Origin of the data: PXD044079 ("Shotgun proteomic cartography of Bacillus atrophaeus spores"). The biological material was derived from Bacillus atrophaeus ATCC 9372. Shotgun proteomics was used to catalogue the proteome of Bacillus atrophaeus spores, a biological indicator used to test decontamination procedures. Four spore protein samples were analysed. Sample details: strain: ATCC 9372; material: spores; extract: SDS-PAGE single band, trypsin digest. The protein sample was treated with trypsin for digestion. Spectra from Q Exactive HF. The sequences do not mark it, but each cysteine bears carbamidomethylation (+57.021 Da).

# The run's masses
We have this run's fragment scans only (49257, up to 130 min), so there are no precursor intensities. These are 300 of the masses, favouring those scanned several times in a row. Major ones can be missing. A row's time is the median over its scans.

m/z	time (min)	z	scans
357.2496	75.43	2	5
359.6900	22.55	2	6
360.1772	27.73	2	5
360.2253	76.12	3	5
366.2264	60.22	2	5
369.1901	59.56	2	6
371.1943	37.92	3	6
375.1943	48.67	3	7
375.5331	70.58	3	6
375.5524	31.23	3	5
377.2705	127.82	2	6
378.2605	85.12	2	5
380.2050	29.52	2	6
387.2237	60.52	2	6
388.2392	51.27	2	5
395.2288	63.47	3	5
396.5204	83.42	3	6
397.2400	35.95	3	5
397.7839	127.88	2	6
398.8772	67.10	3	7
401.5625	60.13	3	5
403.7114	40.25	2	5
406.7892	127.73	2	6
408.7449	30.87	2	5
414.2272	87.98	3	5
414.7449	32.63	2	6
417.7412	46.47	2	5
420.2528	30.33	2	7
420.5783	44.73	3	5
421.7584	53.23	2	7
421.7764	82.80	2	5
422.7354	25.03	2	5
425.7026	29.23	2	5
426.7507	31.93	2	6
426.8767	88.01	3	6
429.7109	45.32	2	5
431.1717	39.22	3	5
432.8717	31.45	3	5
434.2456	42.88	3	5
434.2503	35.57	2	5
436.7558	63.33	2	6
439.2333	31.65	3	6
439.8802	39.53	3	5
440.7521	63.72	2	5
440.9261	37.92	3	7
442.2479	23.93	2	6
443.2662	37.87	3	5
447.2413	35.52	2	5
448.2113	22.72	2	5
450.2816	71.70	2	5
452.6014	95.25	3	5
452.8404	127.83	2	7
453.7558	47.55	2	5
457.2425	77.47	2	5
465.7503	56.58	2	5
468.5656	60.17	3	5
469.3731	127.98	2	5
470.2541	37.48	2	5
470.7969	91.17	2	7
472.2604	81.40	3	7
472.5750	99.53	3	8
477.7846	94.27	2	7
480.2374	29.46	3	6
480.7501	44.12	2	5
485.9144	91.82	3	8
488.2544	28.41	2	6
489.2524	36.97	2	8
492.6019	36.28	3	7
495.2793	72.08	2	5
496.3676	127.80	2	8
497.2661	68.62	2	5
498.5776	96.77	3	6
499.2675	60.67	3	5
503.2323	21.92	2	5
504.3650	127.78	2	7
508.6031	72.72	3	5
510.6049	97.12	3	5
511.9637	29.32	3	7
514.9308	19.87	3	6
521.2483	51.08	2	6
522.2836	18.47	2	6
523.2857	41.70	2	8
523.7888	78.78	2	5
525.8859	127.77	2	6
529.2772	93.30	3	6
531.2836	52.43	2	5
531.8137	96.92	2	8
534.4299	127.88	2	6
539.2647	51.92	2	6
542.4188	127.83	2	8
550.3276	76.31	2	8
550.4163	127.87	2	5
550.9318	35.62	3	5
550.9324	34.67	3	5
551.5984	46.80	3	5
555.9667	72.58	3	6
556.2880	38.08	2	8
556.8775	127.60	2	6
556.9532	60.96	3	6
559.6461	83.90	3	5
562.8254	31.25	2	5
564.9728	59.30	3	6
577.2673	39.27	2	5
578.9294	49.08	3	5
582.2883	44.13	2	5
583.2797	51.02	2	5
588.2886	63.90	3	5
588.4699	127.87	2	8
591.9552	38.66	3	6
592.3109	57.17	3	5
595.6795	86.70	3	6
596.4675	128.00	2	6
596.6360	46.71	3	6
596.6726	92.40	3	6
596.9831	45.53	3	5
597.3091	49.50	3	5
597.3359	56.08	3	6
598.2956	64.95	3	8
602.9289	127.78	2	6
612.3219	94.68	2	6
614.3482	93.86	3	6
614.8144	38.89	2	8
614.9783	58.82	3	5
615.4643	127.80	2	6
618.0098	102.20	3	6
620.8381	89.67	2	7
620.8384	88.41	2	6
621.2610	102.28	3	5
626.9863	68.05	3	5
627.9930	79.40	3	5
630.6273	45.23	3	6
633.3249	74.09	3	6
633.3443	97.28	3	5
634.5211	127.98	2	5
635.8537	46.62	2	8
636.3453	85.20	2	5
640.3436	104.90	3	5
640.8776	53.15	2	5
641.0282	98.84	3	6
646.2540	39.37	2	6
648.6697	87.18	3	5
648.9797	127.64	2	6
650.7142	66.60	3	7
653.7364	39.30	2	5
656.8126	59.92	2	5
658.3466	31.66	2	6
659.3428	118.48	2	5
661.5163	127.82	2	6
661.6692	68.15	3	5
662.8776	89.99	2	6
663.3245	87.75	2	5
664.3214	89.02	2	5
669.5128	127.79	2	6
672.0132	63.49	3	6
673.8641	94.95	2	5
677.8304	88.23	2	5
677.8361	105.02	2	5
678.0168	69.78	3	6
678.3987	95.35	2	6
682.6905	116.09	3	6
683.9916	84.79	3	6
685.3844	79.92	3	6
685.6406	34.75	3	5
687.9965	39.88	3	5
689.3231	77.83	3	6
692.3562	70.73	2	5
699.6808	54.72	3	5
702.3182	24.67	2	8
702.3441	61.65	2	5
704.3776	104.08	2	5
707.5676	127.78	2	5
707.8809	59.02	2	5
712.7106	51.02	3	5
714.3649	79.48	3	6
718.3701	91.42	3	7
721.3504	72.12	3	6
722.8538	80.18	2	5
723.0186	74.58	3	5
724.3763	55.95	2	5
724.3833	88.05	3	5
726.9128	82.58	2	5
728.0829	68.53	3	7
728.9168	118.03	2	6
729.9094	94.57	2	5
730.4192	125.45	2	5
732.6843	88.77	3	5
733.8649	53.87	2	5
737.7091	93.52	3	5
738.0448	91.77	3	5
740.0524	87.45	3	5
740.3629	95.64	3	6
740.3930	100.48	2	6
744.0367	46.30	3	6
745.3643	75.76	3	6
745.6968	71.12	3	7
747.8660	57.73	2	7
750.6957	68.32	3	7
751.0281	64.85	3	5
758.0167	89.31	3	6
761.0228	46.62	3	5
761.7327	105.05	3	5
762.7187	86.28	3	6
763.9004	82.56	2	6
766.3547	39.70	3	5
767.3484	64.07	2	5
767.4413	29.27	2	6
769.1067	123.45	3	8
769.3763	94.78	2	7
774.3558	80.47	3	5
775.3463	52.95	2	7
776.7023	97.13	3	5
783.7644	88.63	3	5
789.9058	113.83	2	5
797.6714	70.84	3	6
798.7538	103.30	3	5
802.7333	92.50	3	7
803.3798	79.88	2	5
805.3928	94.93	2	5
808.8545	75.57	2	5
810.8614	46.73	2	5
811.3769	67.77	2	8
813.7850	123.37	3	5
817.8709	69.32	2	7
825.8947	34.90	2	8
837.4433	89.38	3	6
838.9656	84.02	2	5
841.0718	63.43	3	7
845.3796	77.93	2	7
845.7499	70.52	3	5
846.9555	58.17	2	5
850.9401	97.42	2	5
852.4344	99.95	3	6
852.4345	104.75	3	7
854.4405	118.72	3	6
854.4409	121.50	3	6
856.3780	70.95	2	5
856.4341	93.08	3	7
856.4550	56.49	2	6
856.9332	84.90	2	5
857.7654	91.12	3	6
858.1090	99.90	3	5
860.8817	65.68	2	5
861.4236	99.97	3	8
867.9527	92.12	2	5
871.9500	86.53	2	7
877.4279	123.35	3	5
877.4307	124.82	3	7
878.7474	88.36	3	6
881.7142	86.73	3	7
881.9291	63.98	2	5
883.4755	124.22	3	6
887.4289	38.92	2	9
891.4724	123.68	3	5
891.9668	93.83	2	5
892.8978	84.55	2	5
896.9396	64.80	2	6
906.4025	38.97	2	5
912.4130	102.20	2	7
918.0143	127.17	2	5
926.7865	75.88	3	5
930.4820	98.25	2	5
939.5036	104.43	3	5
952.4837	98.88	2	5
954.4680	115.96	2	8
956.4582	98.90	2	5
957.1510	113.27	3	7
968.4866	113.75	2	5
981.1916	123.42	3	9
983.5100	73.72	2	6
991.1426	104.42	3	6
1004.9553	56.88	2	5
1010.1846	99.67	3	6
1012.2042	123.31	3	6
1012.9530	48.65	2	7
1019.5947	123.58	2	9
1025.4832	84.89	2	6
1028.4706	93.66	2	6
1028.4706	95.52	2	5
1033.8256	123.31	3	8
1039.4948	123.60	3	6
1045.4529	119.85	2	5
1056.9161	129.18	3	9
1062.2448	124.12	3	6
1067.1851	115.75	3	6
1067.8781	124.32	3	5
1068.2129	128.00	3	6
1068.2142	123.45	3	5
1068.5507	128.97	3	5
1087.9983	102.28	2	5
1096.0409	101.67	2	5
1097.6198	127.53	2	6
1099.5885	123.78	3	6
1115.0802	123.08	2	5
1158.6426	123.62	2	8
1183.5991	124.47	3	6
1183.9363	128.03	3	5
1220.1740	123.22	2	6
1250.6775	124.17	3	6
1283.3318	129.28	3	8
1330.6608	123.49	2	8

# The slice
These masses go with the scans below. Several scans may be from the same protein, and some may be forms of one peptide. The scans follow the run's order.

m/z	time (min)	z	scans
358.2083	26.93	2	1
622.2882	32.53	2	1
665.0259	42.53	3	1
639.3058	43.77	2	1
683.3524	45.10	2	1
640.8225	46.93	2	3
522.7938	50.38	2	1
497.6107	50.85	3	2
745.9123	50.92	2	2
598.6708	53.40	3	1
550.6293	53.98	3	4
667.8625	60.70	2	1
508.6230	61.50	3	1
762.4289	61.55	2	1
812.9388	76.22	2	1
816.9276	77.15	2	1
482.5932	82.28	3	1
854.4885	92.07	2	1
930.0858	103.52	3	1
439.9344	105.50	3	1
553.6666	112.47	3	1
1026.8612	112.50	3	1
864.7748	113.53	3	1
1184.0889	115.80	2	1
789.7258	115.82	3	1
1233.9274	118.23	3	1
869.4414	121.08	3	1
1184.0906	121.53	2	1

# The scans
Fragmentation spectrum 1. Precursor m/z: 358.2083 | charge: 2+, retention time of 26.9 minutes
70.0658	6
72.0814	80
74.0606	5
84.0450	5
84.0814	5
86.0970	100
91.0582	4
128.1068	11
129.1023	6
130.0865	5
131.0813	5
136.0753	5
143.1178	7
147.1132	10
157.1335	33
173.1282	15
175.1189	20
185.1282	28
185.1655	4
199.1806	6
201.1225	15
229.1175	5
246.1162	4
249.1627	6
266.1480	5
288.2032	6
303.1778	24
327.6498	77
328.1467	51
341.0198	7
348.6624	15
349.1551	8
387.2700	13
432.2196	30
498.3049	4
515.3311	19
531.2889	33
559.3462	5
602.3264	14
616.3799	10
Fragment matches: y1+ +R (175.1189), y3+ +AG (303.1778), y4+ +E (432.2196), y5+ +V (531.2889), y5++ (266.1480), y6+ +A (602.3264), b2+ +LA (185.1282), a2+ (157.1335), internal-VE-CO (201.1225), internal-VE (229.1175), Imm-V (72.0814), Imm-E-H2O (84.0450), Imm-L/I (86.0970)
Top candidate: LAVEAGR
Chance of being right: 99%

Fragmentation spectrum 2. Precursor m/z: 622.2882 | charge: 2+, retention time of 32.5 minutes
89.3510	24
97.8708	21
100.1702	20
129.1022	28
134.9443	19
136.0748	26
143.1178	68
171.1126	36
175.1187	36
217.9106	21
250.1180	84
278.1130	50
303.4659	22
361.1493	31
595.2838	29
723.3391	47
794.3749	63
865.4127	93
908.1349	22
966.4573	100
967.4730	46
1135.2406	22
Fragment matches: y1+ +R (175.1187), y4+ +EQY (595.2838), y5+ +Q (723.3391), y6+ +A (794.3749), y7+ +A (865.4127), y8+ +T (966.4573), b2+ +NY (278.1130), b3-H2O+ (361.1493), a2+ (250.1180), Imm-Y (136.0748)
Top candidate: NYTAAQEQYR
Chance of being right: 99%

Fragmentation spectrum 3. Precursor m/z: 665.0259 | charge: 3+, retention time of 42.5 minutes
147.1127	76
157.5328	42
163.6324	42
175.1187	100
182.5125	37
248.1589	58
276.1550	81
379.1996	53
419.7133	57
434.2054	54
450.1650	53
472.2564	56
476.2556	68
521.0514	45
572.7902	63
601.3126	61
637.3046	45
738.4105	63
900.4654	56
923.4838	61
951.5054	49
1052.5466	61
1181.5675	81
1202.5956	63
Fragment matches: y1+ +K (147.1127), y2+ +E (276.1550), y6+ (738.4105), y8+ +GQ (923.4838), y10+ +EE (1181.5675), b5+ (472.2564)
Top candidate: TGGKQIKVEEGQSVYIEK
Chance of being right: 90%

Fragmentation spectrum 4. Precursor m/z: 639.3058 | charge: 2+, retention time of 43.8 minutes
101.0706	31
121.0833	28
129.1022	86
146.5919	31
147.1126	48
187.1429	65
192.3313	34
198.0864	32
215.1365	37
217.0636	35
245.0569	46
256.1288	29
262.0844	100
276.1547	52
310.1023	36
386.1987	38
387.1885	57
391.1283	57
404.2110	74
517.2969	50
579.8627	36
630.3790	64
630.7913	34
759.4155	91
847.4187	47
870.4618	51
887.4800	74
Fragment matches: y1+ +K (147.1126), y2+ +E (276.1547), y3+ +Q (404.2110), y4+ +I (517.2969), y5+ +L (630.3790), y6+ +E (759.4155), y7+ +Q (887.4800), b2+ +M[Oxidation]N (262.0844), b3+ +E (391.1283), y1-H2O+ (129.1022), y3-H2O+ (386.1987), y3-NH3+ (387.1885), y7-NH3+ (870.4618), b2-CH4SO+ (198.0864), b2-NH3+ (245.0569), prec-NH3++ (630.7913), Imm-Q (101.0706)
Top candidate: M[Oxidation]NEQELIQEK
Chance of being right: 99%

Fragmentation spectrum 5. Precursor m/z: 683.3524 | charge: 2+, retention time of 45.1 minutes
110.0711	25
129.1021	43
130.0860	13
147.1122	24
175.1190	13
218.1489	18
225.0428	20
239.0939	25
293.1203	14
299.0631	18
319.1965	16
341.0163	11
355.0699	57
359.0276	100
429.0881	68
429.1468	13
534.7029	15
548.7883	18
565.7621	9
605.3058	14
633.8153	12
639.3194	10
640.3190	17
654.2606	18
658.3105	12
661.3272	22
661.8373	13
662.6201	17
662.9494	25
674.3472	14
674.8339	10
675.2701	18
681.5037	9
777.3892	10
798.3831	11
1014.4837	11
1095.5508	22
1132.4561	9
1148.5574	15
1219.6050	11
Fragment matches: y1+ +K (147.1122), y2+ +A (218.1489), y3+ +T (319.1965), y12++ (605.3058), y13++ +G (633.8153), b12+ (1148.5574), y1-NH3+ (130.0860), a2+ (129.1021), prec-H2O++ (674.3472), prec-NH3++ (674.8339)
Top candidate: VGNPTVEGATVTAK and a sodium ion in place of a proton (+21.982 Da), position not fixed by the fragments
Chance of being right: 90%

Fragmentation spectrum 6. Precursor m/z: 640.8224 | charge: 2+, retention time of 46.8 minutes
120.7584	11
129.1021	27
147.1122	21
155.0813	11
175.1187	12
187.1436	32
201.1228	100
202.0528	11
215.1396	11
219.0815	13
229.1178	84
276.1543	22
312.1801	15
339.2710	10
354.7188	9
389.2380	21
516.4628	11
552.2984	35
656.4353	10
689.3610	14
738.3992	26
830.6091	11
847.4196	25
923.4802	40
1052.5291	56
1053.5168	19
Against scan 3, this peptide measures about 712.43 Da lighter. Recurring here: scan 3's y1+, y2+, y6+ and y8+.
Fragment matches: y1+ +K (147.1122), y2+ +E (276.1543), y3+ +I (389.2380), y4+ +Y (552.2984), y6+ +SV (738.3992), y8+ +GQ (923.4802), y9+ +E (1052.5291), b2+ +VE (229.1178), y1-H2O+ (129.1021), a2+ (201.1228)
Top candidate: VEEGQSVYIEK
Chance of being right: 99%

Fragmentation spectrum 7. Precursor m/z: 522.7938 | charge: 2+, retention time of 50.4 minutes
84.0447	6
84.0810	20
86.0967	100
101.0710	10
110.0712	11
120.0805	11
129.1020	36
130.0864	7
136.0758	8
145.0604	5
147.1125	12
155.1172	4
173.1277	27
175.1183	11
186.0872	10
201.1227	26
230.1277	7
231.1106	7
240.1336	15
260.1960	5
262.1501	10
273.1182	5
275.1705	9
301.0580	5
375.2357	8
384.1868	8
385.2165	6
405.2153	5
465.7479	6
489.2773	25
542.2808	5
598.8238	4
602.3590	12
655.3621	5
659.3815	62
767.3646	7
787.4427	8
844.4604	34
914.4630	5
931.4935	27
Fragment matches: y1+ +R (175.1183), y2+ +S (262.1501), y3+ +L (375.2357), y4+ +N (489.2773), y5+ +I (602.3590), y6+ +G (659.3815), y7+ +Q (787.4427), y8+ +G (844.4604), y9+ +S (931.4935), b2+ +LS (201.1227), y7-H2O++ (385.2165), y9-NH3+ (914.4630), b3-H2O+ (240.1336), a2+ (173.1277), internal-SG (145.0604), internal-GQ (186.0872), internal-SGQ (273.1182), Imm-Q-NH3 (84.0447), Imm-L/I (86.0967), Imm-Q (101.0710)
Top candidate: LSGQGINLSR
Chance of being right: 99%

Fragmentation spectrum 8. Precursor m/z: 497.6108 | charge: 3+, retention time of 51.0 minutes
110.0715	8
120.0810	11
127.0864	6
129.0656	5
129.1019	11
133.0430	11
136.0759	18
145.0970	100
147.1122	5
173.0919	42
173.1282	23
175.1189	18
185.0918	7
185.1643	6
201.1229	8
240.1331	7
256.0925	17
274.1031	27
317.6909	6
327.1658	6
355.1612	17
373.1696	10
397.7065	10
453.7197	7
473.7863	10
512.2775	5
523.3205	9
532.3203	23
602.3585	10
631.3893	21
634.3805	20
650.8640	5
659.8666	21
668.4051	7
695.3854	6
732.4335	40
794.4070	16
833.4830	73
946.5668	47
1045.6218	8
Fragment matches: y1+ +R (175.1189), y4+ +TQK (532.3203), y5+ +V (631.3893), y6+ +T (732.4335), y7+ +T (833.4830), y8+ +L (946.5668), y8++ (473.7863), y9++ +V (523.3205), y11++ +GT (602.3585), y12++ +D (659.8666), y13++ +A (695.3854), b2+ +TA (173.0919), y12-H2O++ (650.8640), a2+ (145.0970), internal-TV-CO (173.1282), internal-TV (201.1229), internal-DGT-H2O (256.0925), internal-DGT (274.1031), internal-DGTV (373.1696)
Top candidate: TADGTVLTTVTQKR
Chance of being right: 99%

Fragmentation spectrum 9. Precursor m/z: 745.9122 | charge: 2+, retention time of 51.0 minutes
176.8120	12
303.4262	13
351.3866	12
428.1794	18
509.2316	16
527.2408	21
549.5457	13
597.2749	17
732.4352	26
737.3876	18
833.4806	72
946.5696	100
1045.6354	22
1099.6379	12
The same neutral mass as scan 8, in a different charge state and at about the same time. The peaks in common include that scan's y6+, y7+ and y8+.
Fragment matches: y6+ (732.4352), y7+ +T (833.4806), y8+ +L (946.5696), y9+ +V (1045.6354), b5-H2O+ (428.1794), b6-H2O+ (527.2408), prec-NH3++ (737.3876)
Top candidate: TADGTVLTTVTQKR
Chance of being right: 90%

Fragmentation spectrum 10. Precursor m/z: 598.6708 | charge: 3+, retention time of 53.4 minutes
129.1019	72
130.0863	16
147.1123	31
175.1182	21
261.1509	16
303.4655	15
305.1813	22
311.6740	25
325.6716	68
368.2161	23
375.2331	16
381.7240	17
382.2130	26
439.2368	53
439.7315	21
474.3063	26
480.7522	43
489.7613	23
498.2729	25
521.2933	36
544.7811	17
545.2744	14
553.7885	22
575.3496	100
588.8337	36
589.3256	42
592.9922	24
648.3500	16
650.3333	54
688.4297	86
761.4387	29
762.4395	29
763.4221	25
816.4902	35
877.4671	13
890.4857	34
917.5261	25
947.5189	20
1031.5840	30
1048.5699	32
Fragment matches: y1+ +R (175.1182), y3+ +VT (375.2331), y4+ +V (474.3063), y5+ +T (575.3496), y6+ +L (688.4297), y7+ +Q (816.4902), y8+ +T (917.5261), y9+ +N (1031.5840), y13++ (762.4395), b4+ (521.2933), b4++ (261.1509), b5+ +E (650.3333), b5++ (325.6716), b6+ +I (763.4221), b6++ (382.2130), b7+ +N (877.4671), b7++ (439.2368), b8++ +T (489.7613), b9++ +Q (553.7885), b8-H2O++ (480.7522), b9-H2O++ (544.7811), b9-NH3++ (545.2744), prec-NH3+++ (592.9922)
Top candidate: NRIHEINTQLTVVTR
Chance of being right: 99%

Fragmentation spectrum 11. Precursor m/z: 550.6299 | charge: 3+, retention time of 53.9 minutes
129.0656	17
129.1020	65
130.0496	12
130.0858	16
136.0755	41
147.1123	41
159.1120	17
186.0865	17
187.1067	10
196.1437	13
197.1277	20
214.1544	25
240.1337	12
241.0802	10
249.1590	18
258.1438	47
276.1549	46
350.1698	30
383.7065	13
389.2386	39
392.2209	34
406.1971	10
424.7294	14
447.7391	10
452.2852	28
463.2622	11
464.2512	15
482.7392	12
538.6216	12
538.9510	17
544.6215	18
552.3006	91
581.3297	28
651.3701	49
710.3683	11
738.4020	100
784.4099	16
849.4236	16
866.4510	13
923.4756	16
Relative to scan 3, this peptide measures about 343.19 Da lighter. Shared peaks include that scan's y1+, y2+, y6+ and y8+.
Fragment matches: y1+ +K (147.1123), y2+ +E (276.1549), y3+ +I (389.2386), y4+ +Y (552.3006), y5+ +V (651.3701), y6+ +S (738.4020), y7+ +Q (866.4510), y8+ +G (923.4756), b7+ (784.4099), y1-H2O+ (129.1020), y1-NH3+ (130.0858), y2-H2O+ (258.1438), y7-H2O++ (424.7294), b4-NH3+ (452.2852), b5-NH3+ (581.3297), b6-NH3+ (710.3683), b7-H2O++ (383.7065), b8-H2O++ (447.7391), a2+ (214.1544), prec-H2O+++ (544.6215), internal-SV-CO (159.1120), internal-GQ (186.0865), internal-SV (187.1067), internal-SVY (350.1698), internal-YIE (406.1971), Imm-Y (136.0755)
Top candidate: QIKVEEGQSVYIEK
Chance of being right: 99%

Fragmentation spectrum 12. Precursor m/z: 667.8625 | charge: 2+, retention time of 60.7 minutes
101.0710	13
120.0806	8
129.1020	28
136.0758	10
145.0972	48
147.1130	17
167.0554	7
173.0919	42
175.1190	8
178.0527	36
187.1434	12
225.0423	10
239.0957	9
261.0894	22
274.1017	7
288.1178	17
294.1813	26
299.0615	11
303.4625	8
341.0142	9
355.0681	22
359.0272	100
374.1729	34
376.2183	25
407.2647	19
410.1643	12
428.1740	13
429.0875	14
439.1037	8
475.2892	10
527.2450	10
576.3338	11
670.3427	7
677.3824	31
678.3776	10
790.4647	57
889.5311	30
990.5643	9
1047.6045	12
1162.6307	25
Against scan 9, this peptide measures about 156.10 Da lighter. Shifted by that mass: scan 9's y6+ to 576.3338 (y5+ here), y7+ to 677.3824 (y6+ here), y8+ to 790.4647 (y7+ here), y9+ to 889.5311 (y8+ here).
Fragment matches: y1+ +K (147.1130), y3+ +TQ (376.2183), y4+ +V (475.2892), y5+ +T (576.3338), y6+ +T (677.3824), y7+ +L (790.4647), y8+ +V (889.5311), y10+ +GT (1047.6045), y11+ +D (1162.6307), b2+ +TA (173.0919), b3+ +D (288.1178), y1-H2O+ (129.1020), b5-H2O+ (428.1740), b6-H2O+ (527.2450), a2+ (145.0972), internal-DGT (274.1017), Imm-Q (101.0710)
Top candidate: TADGTVLTTVTQK
Chance of being right: 99%

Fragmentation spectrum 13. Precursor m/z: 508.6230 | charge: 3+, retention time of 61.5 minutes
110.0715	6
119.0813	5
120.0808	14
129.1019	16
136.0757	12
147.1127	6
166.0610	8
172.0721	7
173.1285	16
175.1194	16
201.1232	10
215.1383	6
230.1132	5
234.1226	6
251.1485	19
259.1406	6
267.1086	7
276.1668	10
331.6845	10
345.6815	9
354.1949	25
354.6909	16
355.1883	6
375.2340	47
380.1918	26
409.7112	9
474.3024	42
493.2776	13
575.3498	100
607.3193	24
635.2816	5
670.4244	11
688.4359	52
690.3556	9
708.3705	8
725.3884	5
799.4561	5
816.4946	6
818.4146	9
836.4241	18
Compared with scan 10, the neutral mass is about 270.14 Da lighter. The peaks in common include scan 10's y1+, y3+, y4+, y5+, y6+ and y7+. Moved by the same mass, divided by the ion's charge: that scan's b4+ to 251.1485 (b2+ here), b5+ to 380.1918 (b3+ here), b6+ to 493.2776 (b4+ here), b7+ to 607.3193 (b5+ here), b8++ to 354.6909 (b6++ here).
Fragment matches: y1+ +R (175.1194), y2+ +T (276.1668), y3+ +V (375.2340), y4+ +V (474.3024), y5+ +T (575.3498), y6+ +L (688.4359), y7+ +Q (816.4946), b2+ +IH (251.1485), b3+ +E (380.1918), b4+ +I (493.2776), b5+ +N (607.3193), b6+ +T (708.3705), b6++ (354.6909), b7+ +Q (836.4241), y2-NH3+ (259.1406), y6-H2O+ (670.4244), y7-NH3+ (799.4561), b6-H2O+ (690.3556), b6-H2O++ (345.6815), b7-H2O+ (818.4146), b7-H2O++ (409.7112), internal-TV-CO (173.1285), internal-TV (201.1232), internal-LT (215.1383), internal-TQ (230.1132), internal-HE (267.1086), Imm-H (110.0715)
Top candidate: IHEINTQLTVVTR
Chance of being right: 99%

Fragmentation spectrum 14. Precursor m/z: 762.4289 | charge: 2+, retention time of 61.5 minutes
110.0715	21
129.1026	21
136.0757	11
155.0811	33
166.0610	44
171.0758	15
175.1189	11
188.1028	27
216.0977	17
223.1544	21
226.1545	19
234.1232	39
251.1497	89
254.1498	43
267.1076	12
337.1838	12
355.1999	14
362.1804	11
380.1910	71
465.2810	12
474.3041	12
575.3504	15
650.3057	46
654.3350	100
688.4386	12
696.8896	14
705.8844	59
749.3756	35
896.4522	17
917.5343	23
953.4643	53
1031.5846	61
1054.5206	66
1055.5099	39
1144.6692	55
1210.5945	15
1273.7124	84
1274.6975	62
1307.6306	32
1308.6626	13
Same neutral mass as scan 13, in a different charge state and at about the same time. The peaks in common include that scan's b2+, b3+, y1+, y4+, y5+ and y6+.
Fragment matches: y1+ +R (175.1189), y4+ +VVT (474.3041), y5+ +T (575.3504), y6+ +L (688.4386), y8+ +TQ (917.5343), y9+ +N (1031.5846), y10+ +I (1144.6692), y11+ +E (1273.7124), y12++ +H (705.8844), b2+ +IH (251.1497), b3+ +E (380.1910), y12-H2O++ (696.8896), b3-H2O+ (362.1804), a2+ (223.1544), internal-NT-CO (188.1028), internal-NT (216.0977), internal-HE (267.1076), Imm-H (110.0715)
Top candidate: IHEINTQLTVVTR
Chance of being right: 99%

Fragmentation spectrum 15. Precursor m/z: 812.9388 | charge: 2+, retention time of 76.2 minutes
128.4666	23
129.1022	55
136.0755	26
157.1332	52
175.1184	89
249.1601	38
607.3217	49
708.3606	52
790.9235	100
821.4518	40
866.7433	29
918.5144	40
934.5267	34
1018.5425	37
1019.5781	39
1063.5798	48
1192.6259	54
Fragment matches: y1+ +R (175.1184), y5+ (607.3217), y6+ +T (708.3606), y7+ +L (821.4518), y8+ +L (934.5267), y9+ +E (1063.5798), y10+ +E (1192.6259), b8+ (1018.5425), a2+ (249.1601), Imm-Y (136.0755)
Top candidate: YLREELLTPYTAR
Chance of being right: 99%

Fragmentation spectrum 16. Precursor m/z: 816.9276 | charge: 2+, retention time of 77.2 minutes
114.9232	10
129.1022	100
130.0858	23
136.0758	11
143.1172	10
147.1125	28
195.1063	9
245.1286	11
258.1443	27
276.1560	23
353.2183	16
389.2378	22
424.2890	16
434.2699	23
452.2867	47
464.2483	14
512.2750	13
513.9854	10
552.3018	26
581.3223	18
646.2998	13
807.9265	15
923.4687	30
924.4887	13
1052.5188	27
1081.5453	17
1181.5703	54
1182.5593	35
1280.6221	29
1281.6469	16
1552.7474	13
Compared with scan 11, the neutral mass is about 17.03 Da lighter. Recurring here: scan 11's y1+, y2+, y3+, y4+ and y8+.
Fragment matches: y1+ +K (147.1125), y2+ +E (276.1560), y3+ +I (389.2378), y4+ +Y (552.3018), y8+ (923.4687), y9+ +E (1052.5188), y10+ +E (1181.5703), y11+ +V (1280.6221), b3+ +[Gln->pyro-Glu]-QIK (353.2183), b4+ +V (452.2867), b5+ +E (581.3223), b10+ (1081.5453), y1-H2O+ (129.1022), y1-NH3+ (130.0858), y2-H2O+ (258.1443), b4-H2O+ (434.2699), a4+ (424.2890), prec-H2O++ (807.9265), Imm-Y (136.0758)
Top candidate: [Gln->pyro-Glu]-QIKVEEGQSVYIEK
Chance of being right: 99%

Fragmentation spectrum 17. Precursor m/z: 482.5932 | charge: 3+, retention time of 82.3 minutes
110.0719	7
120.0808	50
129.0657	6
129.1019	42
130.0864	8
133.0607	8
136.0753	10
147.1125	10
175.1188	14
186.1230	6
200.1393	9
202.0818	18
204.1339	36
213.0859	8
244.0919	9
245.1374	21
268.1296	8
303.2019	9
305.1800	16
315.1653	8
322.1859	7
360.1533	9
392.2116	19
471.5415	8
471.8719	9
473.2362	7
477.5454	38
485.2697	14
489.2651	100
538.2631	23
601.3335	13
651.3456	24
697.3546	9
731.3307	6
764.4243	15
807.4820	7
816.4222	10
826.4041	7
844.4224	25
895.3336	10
Fragment matches: y1+ +K (147.1125), y2+ +G (204.1339), y3+ +T (305.1800), y4+ +S (392.2116), y5+ +P (489.2651), y5++ (245.1374), b2+ +DQ (244.0919), b4+ +KL (485.2697), b6+ +PD (697.3546), b7+ +F (844.4224), y1-H2O+ (129.1019), y1-NH3+ (130.0864), y2-H2O+ (186.1230), b7-H2O+ (826.4041), a7+ (816.4222), internal-PD (213.0859), internal-PDF (360.1533), internal-LPDF (473.2362), Imm-F (120.0808)
Top candidate: DQKLPDFIPSTGK
Chance of being right: 99%

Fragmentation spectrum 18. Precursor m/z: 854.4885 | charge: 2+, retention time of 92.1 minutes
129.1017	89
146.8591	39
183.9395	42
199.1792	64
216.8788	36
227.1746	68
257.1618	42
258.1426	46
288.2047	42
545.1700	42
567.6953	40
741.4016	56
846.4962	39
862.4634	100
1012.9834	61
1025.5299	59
Fragment matches: y7+ (862.4634), y8+ +Y (1025.5299), y13++ (741.4016), b2+ +LL (227.1746), y1-H2O+ (129.1017), y2-H2O+ (257.1618), y2-NH3+ (258.1426), a2+ (199.1792)
Top candidate: LLLGTGKYPTFEIQK
Chance of being right: 60%

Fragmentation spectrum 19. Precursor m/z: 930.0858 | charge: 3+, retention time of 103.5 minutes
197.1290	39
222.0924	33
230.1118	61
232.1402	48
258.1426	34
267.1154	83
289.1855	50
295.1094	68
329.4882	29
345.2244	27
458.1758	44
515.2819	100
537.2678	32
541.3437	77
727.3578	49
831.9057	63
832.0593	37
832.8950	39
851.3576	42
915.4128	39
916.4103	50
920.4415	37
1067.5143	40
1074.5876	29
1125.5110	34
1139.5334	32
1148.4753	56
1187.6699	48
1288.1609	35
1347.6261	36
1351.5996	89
Fragment matches: none
Top candidate: no reliable match

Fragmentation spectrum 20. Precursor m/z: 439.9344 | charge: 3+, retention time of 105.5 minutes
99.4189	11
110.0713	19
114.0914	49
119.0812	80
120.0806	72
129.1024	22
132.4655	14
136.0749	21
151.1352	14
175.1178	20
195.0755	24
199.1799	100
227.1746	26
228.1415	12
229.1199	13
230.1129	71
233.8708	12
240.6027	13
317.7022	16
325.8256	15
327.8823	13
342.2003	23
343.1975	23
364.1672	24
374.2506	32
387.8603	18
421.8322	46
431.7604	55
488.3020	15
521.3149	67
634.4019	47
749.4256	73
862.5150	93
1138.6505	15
Fragment matches: y1+ +R (175.1178), y3+ +AK (374.2506), y4+ +F (521.3149), y5+ +I (634.4019), y5++ (317.7022), y6+ +D (749.4256), y7+ +L (862.5150), y7++ (431.7604), y8++ +I (488.3020), b2+ +TQ (230.1129), b3+ +L (343.1975), internal-LI-CO (199.1799), internal-LI (227.1746), internal-LD (229.1199), internal-ILD (342.2003), Imm-F (120.0806)
Top candidate: TQLILDIFAKR
Chance of being right: 99%

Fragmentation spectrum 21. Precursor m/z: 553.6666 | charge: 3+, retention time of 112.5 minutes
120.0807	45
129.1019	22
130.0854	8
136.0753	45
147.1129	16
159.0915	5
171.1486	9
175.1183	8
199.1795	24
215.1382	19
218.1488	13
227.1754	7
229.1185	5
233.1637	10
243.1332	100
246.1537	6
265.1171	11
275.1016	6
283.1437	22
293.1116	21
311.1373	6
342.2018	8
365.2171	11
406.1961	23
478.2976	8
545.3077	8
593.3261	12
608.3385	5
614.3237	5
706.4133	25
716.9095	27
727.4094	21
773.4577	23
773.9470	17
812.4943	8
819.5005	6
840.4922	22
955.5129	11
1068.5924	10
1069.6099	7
Fragment matches: y1+ +K (147.1129), y2+ +A (218.1488), y3+ +F (365.2171), y4+ +I (478.2976), y5+ +D (593.3261), y6+ +L (706.4133), y7+ +I (819.5005), y12++ (716.9095), y13++ +I (773.4577), b2+ +II (227.1754), b3+ +D (342.2018), b6+ +RTQ (727.4094), b7+ +L (840.4922), y1-H2O+ (129.1019), y1-NH3+ (130.0854), a2+ (199.1795), a7+ (812.4943), internal-ID (229.1185), Imm-F (120.0807)
Top candidate: IIDRTQLILDIFAK
Chance of being right: 99%

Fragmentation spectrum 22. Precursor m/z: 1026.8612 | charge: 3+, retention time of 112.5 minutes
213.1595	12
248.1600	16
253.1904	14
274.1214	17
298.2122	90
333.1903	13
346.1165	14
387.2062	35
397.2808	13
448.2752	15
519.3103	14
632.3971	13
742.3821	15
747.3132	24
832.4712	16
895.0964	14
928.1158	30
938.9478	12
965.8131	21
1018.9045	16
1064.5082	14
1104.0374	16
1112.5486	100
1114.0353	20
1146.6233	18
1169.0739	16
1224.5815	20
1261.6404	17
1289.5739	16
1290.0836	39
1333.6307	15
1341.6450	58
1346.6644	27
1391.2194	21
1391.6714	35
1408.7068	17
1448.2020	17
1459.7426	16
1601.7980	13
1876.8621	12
Fragment matches: y2+ +TK (248.1600), y4+ +SL (448.2752), y5+ +A (519.3103), y6+ +L (632.3971), y8+ +AE (832.4712), y11+ +NSL (1146.6233), y12+ +D (1261.6404), y13+ +F (1408.7068), y17+ (1876.8621), y17++ (938.9478), y20++ +PHI (1112.5486), y21++ +L (1169.0739), y24++ +GCQ (1341.6450), b3+ +AIL (298.2122), b4+ +V (397.2808), b7+ +GCQ (742.3821), y20-NH3++ (1104.0374), y22-NH3++ (1224.5815), internal-LV (213.1595), internal-GCQ (346.1165)
Top candidate: AILVGCQLPHISDEHFDNSLAELASLTK
Chance of being right: 90%

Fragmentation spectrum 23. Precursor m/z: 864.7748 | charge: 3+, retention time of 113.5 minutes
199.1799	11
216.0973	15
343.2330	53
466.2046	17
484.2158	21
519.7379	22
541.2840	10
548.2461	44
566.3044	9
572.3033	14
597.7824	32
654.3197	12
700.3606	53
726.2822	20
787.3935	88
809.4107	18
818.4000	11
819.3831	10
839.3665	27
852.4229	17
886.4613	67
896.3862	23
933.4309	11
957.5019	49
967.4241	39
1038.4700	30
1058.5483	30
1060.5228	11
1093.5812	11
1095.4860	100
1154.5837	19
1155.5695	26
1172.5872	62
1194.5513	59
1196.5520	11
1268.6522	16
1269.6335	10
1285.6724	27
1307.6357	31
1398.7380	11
Fragment matches: y3+ +PVK (343.2330), y5+ +ND (572.3033), y7+ +GA (700.3606), y8+ +S (787.3935), y9+ +V (886.4613), y10+ +A (957.5019), y11+ +T (1058.5483), y12+ +N (1172.5872), y13+ +L (1285.6724), y14+ +L (1398.7380), b5+ (466.2046), b7+ +ME (726.2822), b8+ +L (839.3665), b9+ +G (896.3862), b10+ +A (967.4241), b10++ (484.2158), b11+ +A (1038.4700), b11++ (519.7379), b12+ +G (1095.4860), b12++ (548.2461), b13+ +V (1194.5513), b13++ (597.7824), b14+ +L (1307.6357), b14++ (654.3197), b17++ +LNT (818.4000), y12-H2O+ (1154.5837), y12-NH3+ (1155.5695), y13-NH3+ (1268.6522), b17-H2O++ (809.4107), internal-NT (216.0973)
Top candidate: DAAHAMELGAAGVLLNTAVSGANDPVK
Chance of being right: 99%

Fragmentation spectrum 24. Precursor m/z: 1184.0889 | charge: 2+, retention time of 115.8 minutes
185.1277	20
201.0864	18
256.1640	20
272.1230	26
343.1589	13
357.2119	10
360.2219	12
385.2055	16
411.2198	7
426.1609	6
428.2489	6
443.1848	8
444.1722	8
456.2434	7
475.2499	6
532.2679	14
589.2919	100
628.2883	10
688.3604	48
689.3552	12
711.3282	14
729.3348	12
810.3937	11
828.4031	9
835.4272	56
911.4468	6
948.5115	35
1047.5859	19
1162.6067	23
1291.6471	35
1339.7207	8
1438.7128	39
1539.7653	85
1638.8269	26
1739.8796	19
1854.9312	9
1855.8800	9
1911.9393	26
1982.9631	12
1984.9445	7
Fragment matches: y3+ +NVK (360.2219), y4+ +D (475.2499), y5+ +G (532.2679), y6+ +G (589.2919), y7+ +V (688.3604), y8+ +F (835.4272), y9+ +L (948.5115), y10+ +V (1047.5859), y11+ +D (1162.6067), y12+ +E (1291.6471), y13+ +F (1438.7128), y14+ +T (1539.7653), y15+ +V (1638.8269), y16+ +T (1739.8796), y18+ +GD (1911.9393), y19+ +A (1982.9631), b2+ +LA (185.1277), b3+ +A (256.1640), b4+ +E (385.2055), b5+ +A (456.2434), b7+ +GD (628.2883), b8+ +T (729.3348), b9+ +V (828.4031), b8-H2O+ (711.3282), b9-H2O+ (810.3937), b10-H2O+ (911.4468), a4+ (357.2119), a5+ (428.2489), internal-AE (201.0864), internal-AAE (272.1230), internal-AAEA (343.1589)
Top candidate: LAAEAGDTVTFEDVLFVGGDNVK
Chance of being right: 99%

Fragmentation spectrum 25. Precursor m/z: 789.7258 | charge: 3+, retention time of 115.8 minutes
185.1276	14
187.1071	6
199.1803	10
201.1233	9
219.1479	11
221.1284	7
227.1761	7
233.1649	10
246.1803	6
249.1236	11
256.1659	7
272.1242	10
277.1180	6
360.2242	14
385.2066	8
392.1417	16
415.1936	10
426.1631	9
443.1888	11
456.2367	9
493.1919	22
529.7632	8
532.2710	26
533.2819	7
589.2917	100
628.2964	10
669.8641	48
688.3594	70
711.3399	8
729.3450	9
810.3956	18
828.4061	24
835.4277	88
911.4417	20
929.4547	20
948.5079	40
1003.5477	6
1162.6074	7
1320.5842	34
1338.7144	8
The same neutral mass as scan 24, at another charge and at about the same time. Shared peaks include that scan's b9+, y3+, y5+, y6+, y7+, y8+, y9+ and y11+.
Fragment matches: y2+ +VK (246.1803), y3+ +N (360.2242), y5+ +GD (532.2710), y6+ +G (589.2917), y7+ +V (688.3594), y8+ +F (835.4277), y9+ +L (948.5079), y11+ +DV (1162.6074), b2+ +LA (185.1276), b3+ +A (256.1659), b4+ +E (385.2066), b7+ +AGD (628.2964), b8+ +T (729.3450), b9+ +V (828.4061), b10+ +T (929.4547), b13+ +FED (1320.5842), b9-H2O+ (810.3956), b10-H2O+ (911.4417), internal-TV (201.1233), internal-TF-CO (221.1284), internal-TF (249.1236), internal-AAE (272.1242), internal-FE (277.1180), internal-FED (392.1417), internal-TFED (493.1919)
Top candidate: LAAEAGDTVTFEDVLFVGGDNVK
Chance of being right: 99%

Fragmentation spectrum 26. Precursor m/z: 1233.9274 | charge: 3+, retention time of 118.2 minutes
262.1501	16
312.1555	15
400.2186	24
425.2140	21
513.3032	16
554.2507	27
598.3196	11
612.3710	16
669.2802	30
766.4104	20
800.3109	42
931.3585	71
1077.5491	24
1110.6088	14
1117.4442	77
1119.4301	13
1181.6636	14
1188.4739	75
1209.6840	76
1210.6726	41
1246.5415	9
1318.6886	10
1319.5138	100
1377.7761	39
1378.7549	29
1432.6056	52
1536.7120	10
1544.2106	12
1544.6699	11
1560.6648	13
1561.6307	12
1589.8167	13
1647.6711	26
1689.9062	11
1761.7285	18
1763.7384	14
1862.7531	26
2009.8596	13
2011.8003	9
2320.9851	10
Fragment matches: none
Top candidate: not identified

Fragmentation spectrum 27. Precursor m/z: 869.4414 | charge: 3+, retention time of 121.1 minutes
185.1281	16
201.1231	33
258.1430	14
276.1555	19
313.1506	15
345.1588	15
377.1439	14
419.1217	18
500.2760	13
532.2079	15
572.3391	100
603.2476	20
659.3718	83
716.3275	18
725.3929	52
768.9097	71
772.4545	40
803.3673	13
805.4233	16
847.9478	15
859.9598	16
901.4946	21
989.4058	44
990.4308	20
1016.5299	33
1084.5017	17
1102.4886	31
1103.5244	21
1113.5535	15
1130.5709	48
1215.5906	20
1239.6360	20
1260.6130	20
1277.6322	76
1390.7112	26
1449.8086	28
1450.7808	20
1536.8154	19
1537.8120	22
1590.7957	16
Fragment matches: y5+ (572.3391), y6+ +S (659.3718), y7+ +L (772.4545), y8+ +E (901.4946), y9+ +D (1016.5299), y10+ +N (1130.5709), y11+ +F (1277.6322), y12+ +I (1390.7112), b2+ +AL (185.1281), b3+ +C (345.1588), b5+ +EE (603.2476), b6+ +L (716.3275), b7+ +S (803.3673), b9+ +AD (989.4058), b10+ +L (1102.4886), b11+ +L (1215.5906), y10-NH3+ (1113.5535), y11-NH3+ (1260.6130), b10-H2O+ (1084.5017), internal-LS (201.1231), internal-PSQ (313.1506), internal-FND (377.1439), internal-CEE (419.1217), internal-LCEE (532.2079)
Top candidate: ALCEELSADLLIFNDELSPSQLK selected as M+1
Chance of being right: 99%

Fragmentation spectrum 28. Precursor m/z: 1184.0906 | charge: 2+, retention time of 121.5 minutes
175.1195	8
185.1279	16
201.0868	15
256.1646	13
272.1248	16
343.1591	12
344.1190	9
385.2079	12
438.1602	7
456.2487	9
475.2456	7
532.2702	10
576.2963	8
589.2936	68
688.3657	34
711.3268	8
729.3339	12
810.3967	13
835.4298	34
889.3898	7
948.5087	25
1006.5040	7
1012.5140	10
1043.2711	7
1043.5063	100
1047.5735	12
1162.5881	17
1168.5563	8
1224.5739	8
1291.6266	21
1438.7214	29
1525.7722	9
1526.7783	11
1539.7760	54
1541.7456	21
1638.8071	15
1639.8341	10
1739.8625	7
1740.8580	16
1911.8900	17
The same precursor as scan 24, but 6 min later. The peaks in common include scan 24's y8+, y9+, y10+, y11+, y13+, y14+, y15+ and y16+.
Fragment matches: y4+ (475.2456), y5+ +G (532.2702), y6+ +G (589.2936), y7+ +V (688.3657), y8+ +F (835.4298), y9+ +L (948.5087), y10+ +V (1047.5735), y11+ +D (1162.5881), y13+ +FE (1438.7214), y14+ +T (1539.7760), y15+ +V (1638.8071), y16+ +T (1739.8625), b2+ +LA (185.1279), b3+ +A (256.1646), b4+ +E (385.2079), b5+ +A (456.2487), b8+ +GDT (729.3339), b8-H2O+ (711.3268), b9-H2O+ (810.3967), internal-AE (201.0868), internal-AAE (272.1248), internal-AAEA (343.1591), internal-GGDN (344.1190)
Top candidate: LAAEAGDTVTFEDVLFVGGDNVK
Chance of being right: 99%

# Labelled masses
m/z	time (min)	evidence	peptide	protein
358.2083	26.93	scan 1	LAVEAGR	thiG
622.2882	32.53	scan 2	NYTAAQEQYR	Response regulator aspartate phosphatase (A0ABM5LVQ4)
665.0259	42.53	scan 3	TGGKQIKVEEGQSVYIEK	rplU
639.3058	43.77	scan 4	M[Oxidation]NEQELIQEK	hflX
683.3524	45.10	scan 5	VGNPTVEGATVTAK + a sodium ion in place of a proton (+21.982 Da) (site open)	rplU
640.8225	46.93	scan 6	VEEGQSVYIEK	rplU
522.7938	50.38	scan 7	LSGQGINLSR	hflX
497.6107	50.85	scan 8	TADGTVLTTVTQKR	hflX
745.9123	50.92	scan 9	TADGTVLTTVTQKR	hflX
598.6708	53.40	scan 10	NRIHEINTQLTVVTR	hflX
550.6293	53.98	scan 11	QIKVEEGQSVYIEK	rplU
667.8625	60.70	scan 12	TADGTVLTTVTQK	hflX
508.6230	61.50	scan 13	IHEINTQLTVVTR	hflX
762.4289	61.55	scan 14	IHEINTQLTVVTR	hflX
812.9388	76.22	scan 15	YLREELLTPYTAR	hflX
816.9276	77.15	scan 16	[Gln->pyro-Glu]-QIKVEEGQSVYIEK	rplU
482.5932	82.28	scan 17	DQKLPDFIPSTGK	hflX
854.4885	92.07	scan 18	LLLGTGKYPTFEIQK (uncertain)	thiG, if the peptide is right
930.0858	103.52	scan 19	unknown	-
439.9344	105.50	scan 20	TQLILDIFAKR	hflX
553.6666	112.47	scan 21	IIDRTQLILDIFAK	hflX
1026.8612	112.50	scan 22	AILVGCQLPHISDEHFDNSLAELASLTK	hflX
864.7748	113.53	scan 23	DAAHAMELGAAGVLLNTAVSGANDPVK	thiG
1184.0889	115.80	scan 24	LAAEAGDTVTFEDVLFVGGDNVK	rplU
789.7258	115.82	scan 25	LAAEAGDTVTFEDVLFVGGDNVK	rplU
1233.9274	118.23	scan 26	unknown	-
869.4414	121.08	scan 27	ALCEELSADLLIFNDELSPSQLK selected as M+1	hflX
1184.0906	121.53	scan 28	LAAEAGDTVTFEDVLFVGGDNVK	rplU

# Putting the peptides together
- Scans 1 and 23: 2 peptides of Thiazole synthase (thiG, A0ABM5LUS8). These scans cover residues 190-216 and 223-229 of its 254 residues. Scan 18 may belong here too.
- Scans 3, 5, 6, 11, 16, 24, 25 and 28: 5 peptides of Large ribosomal subunit protein bL21 (rplU, A0ABN3ZBU0). These scans cover residues 7-61 of its 102 residues.
- Scans 4, 7, 8, 9, 10, 12, 13, 14, 15, 17, 20, 21, 22 and 27: 12 peptides of GTPase HflX (hflX, A0ABN3Z9Y5). These scans cover residues 1-52, 71-93, 103-117, 139-148, 172-186, 323-335 and 358-370 of its 420 residues.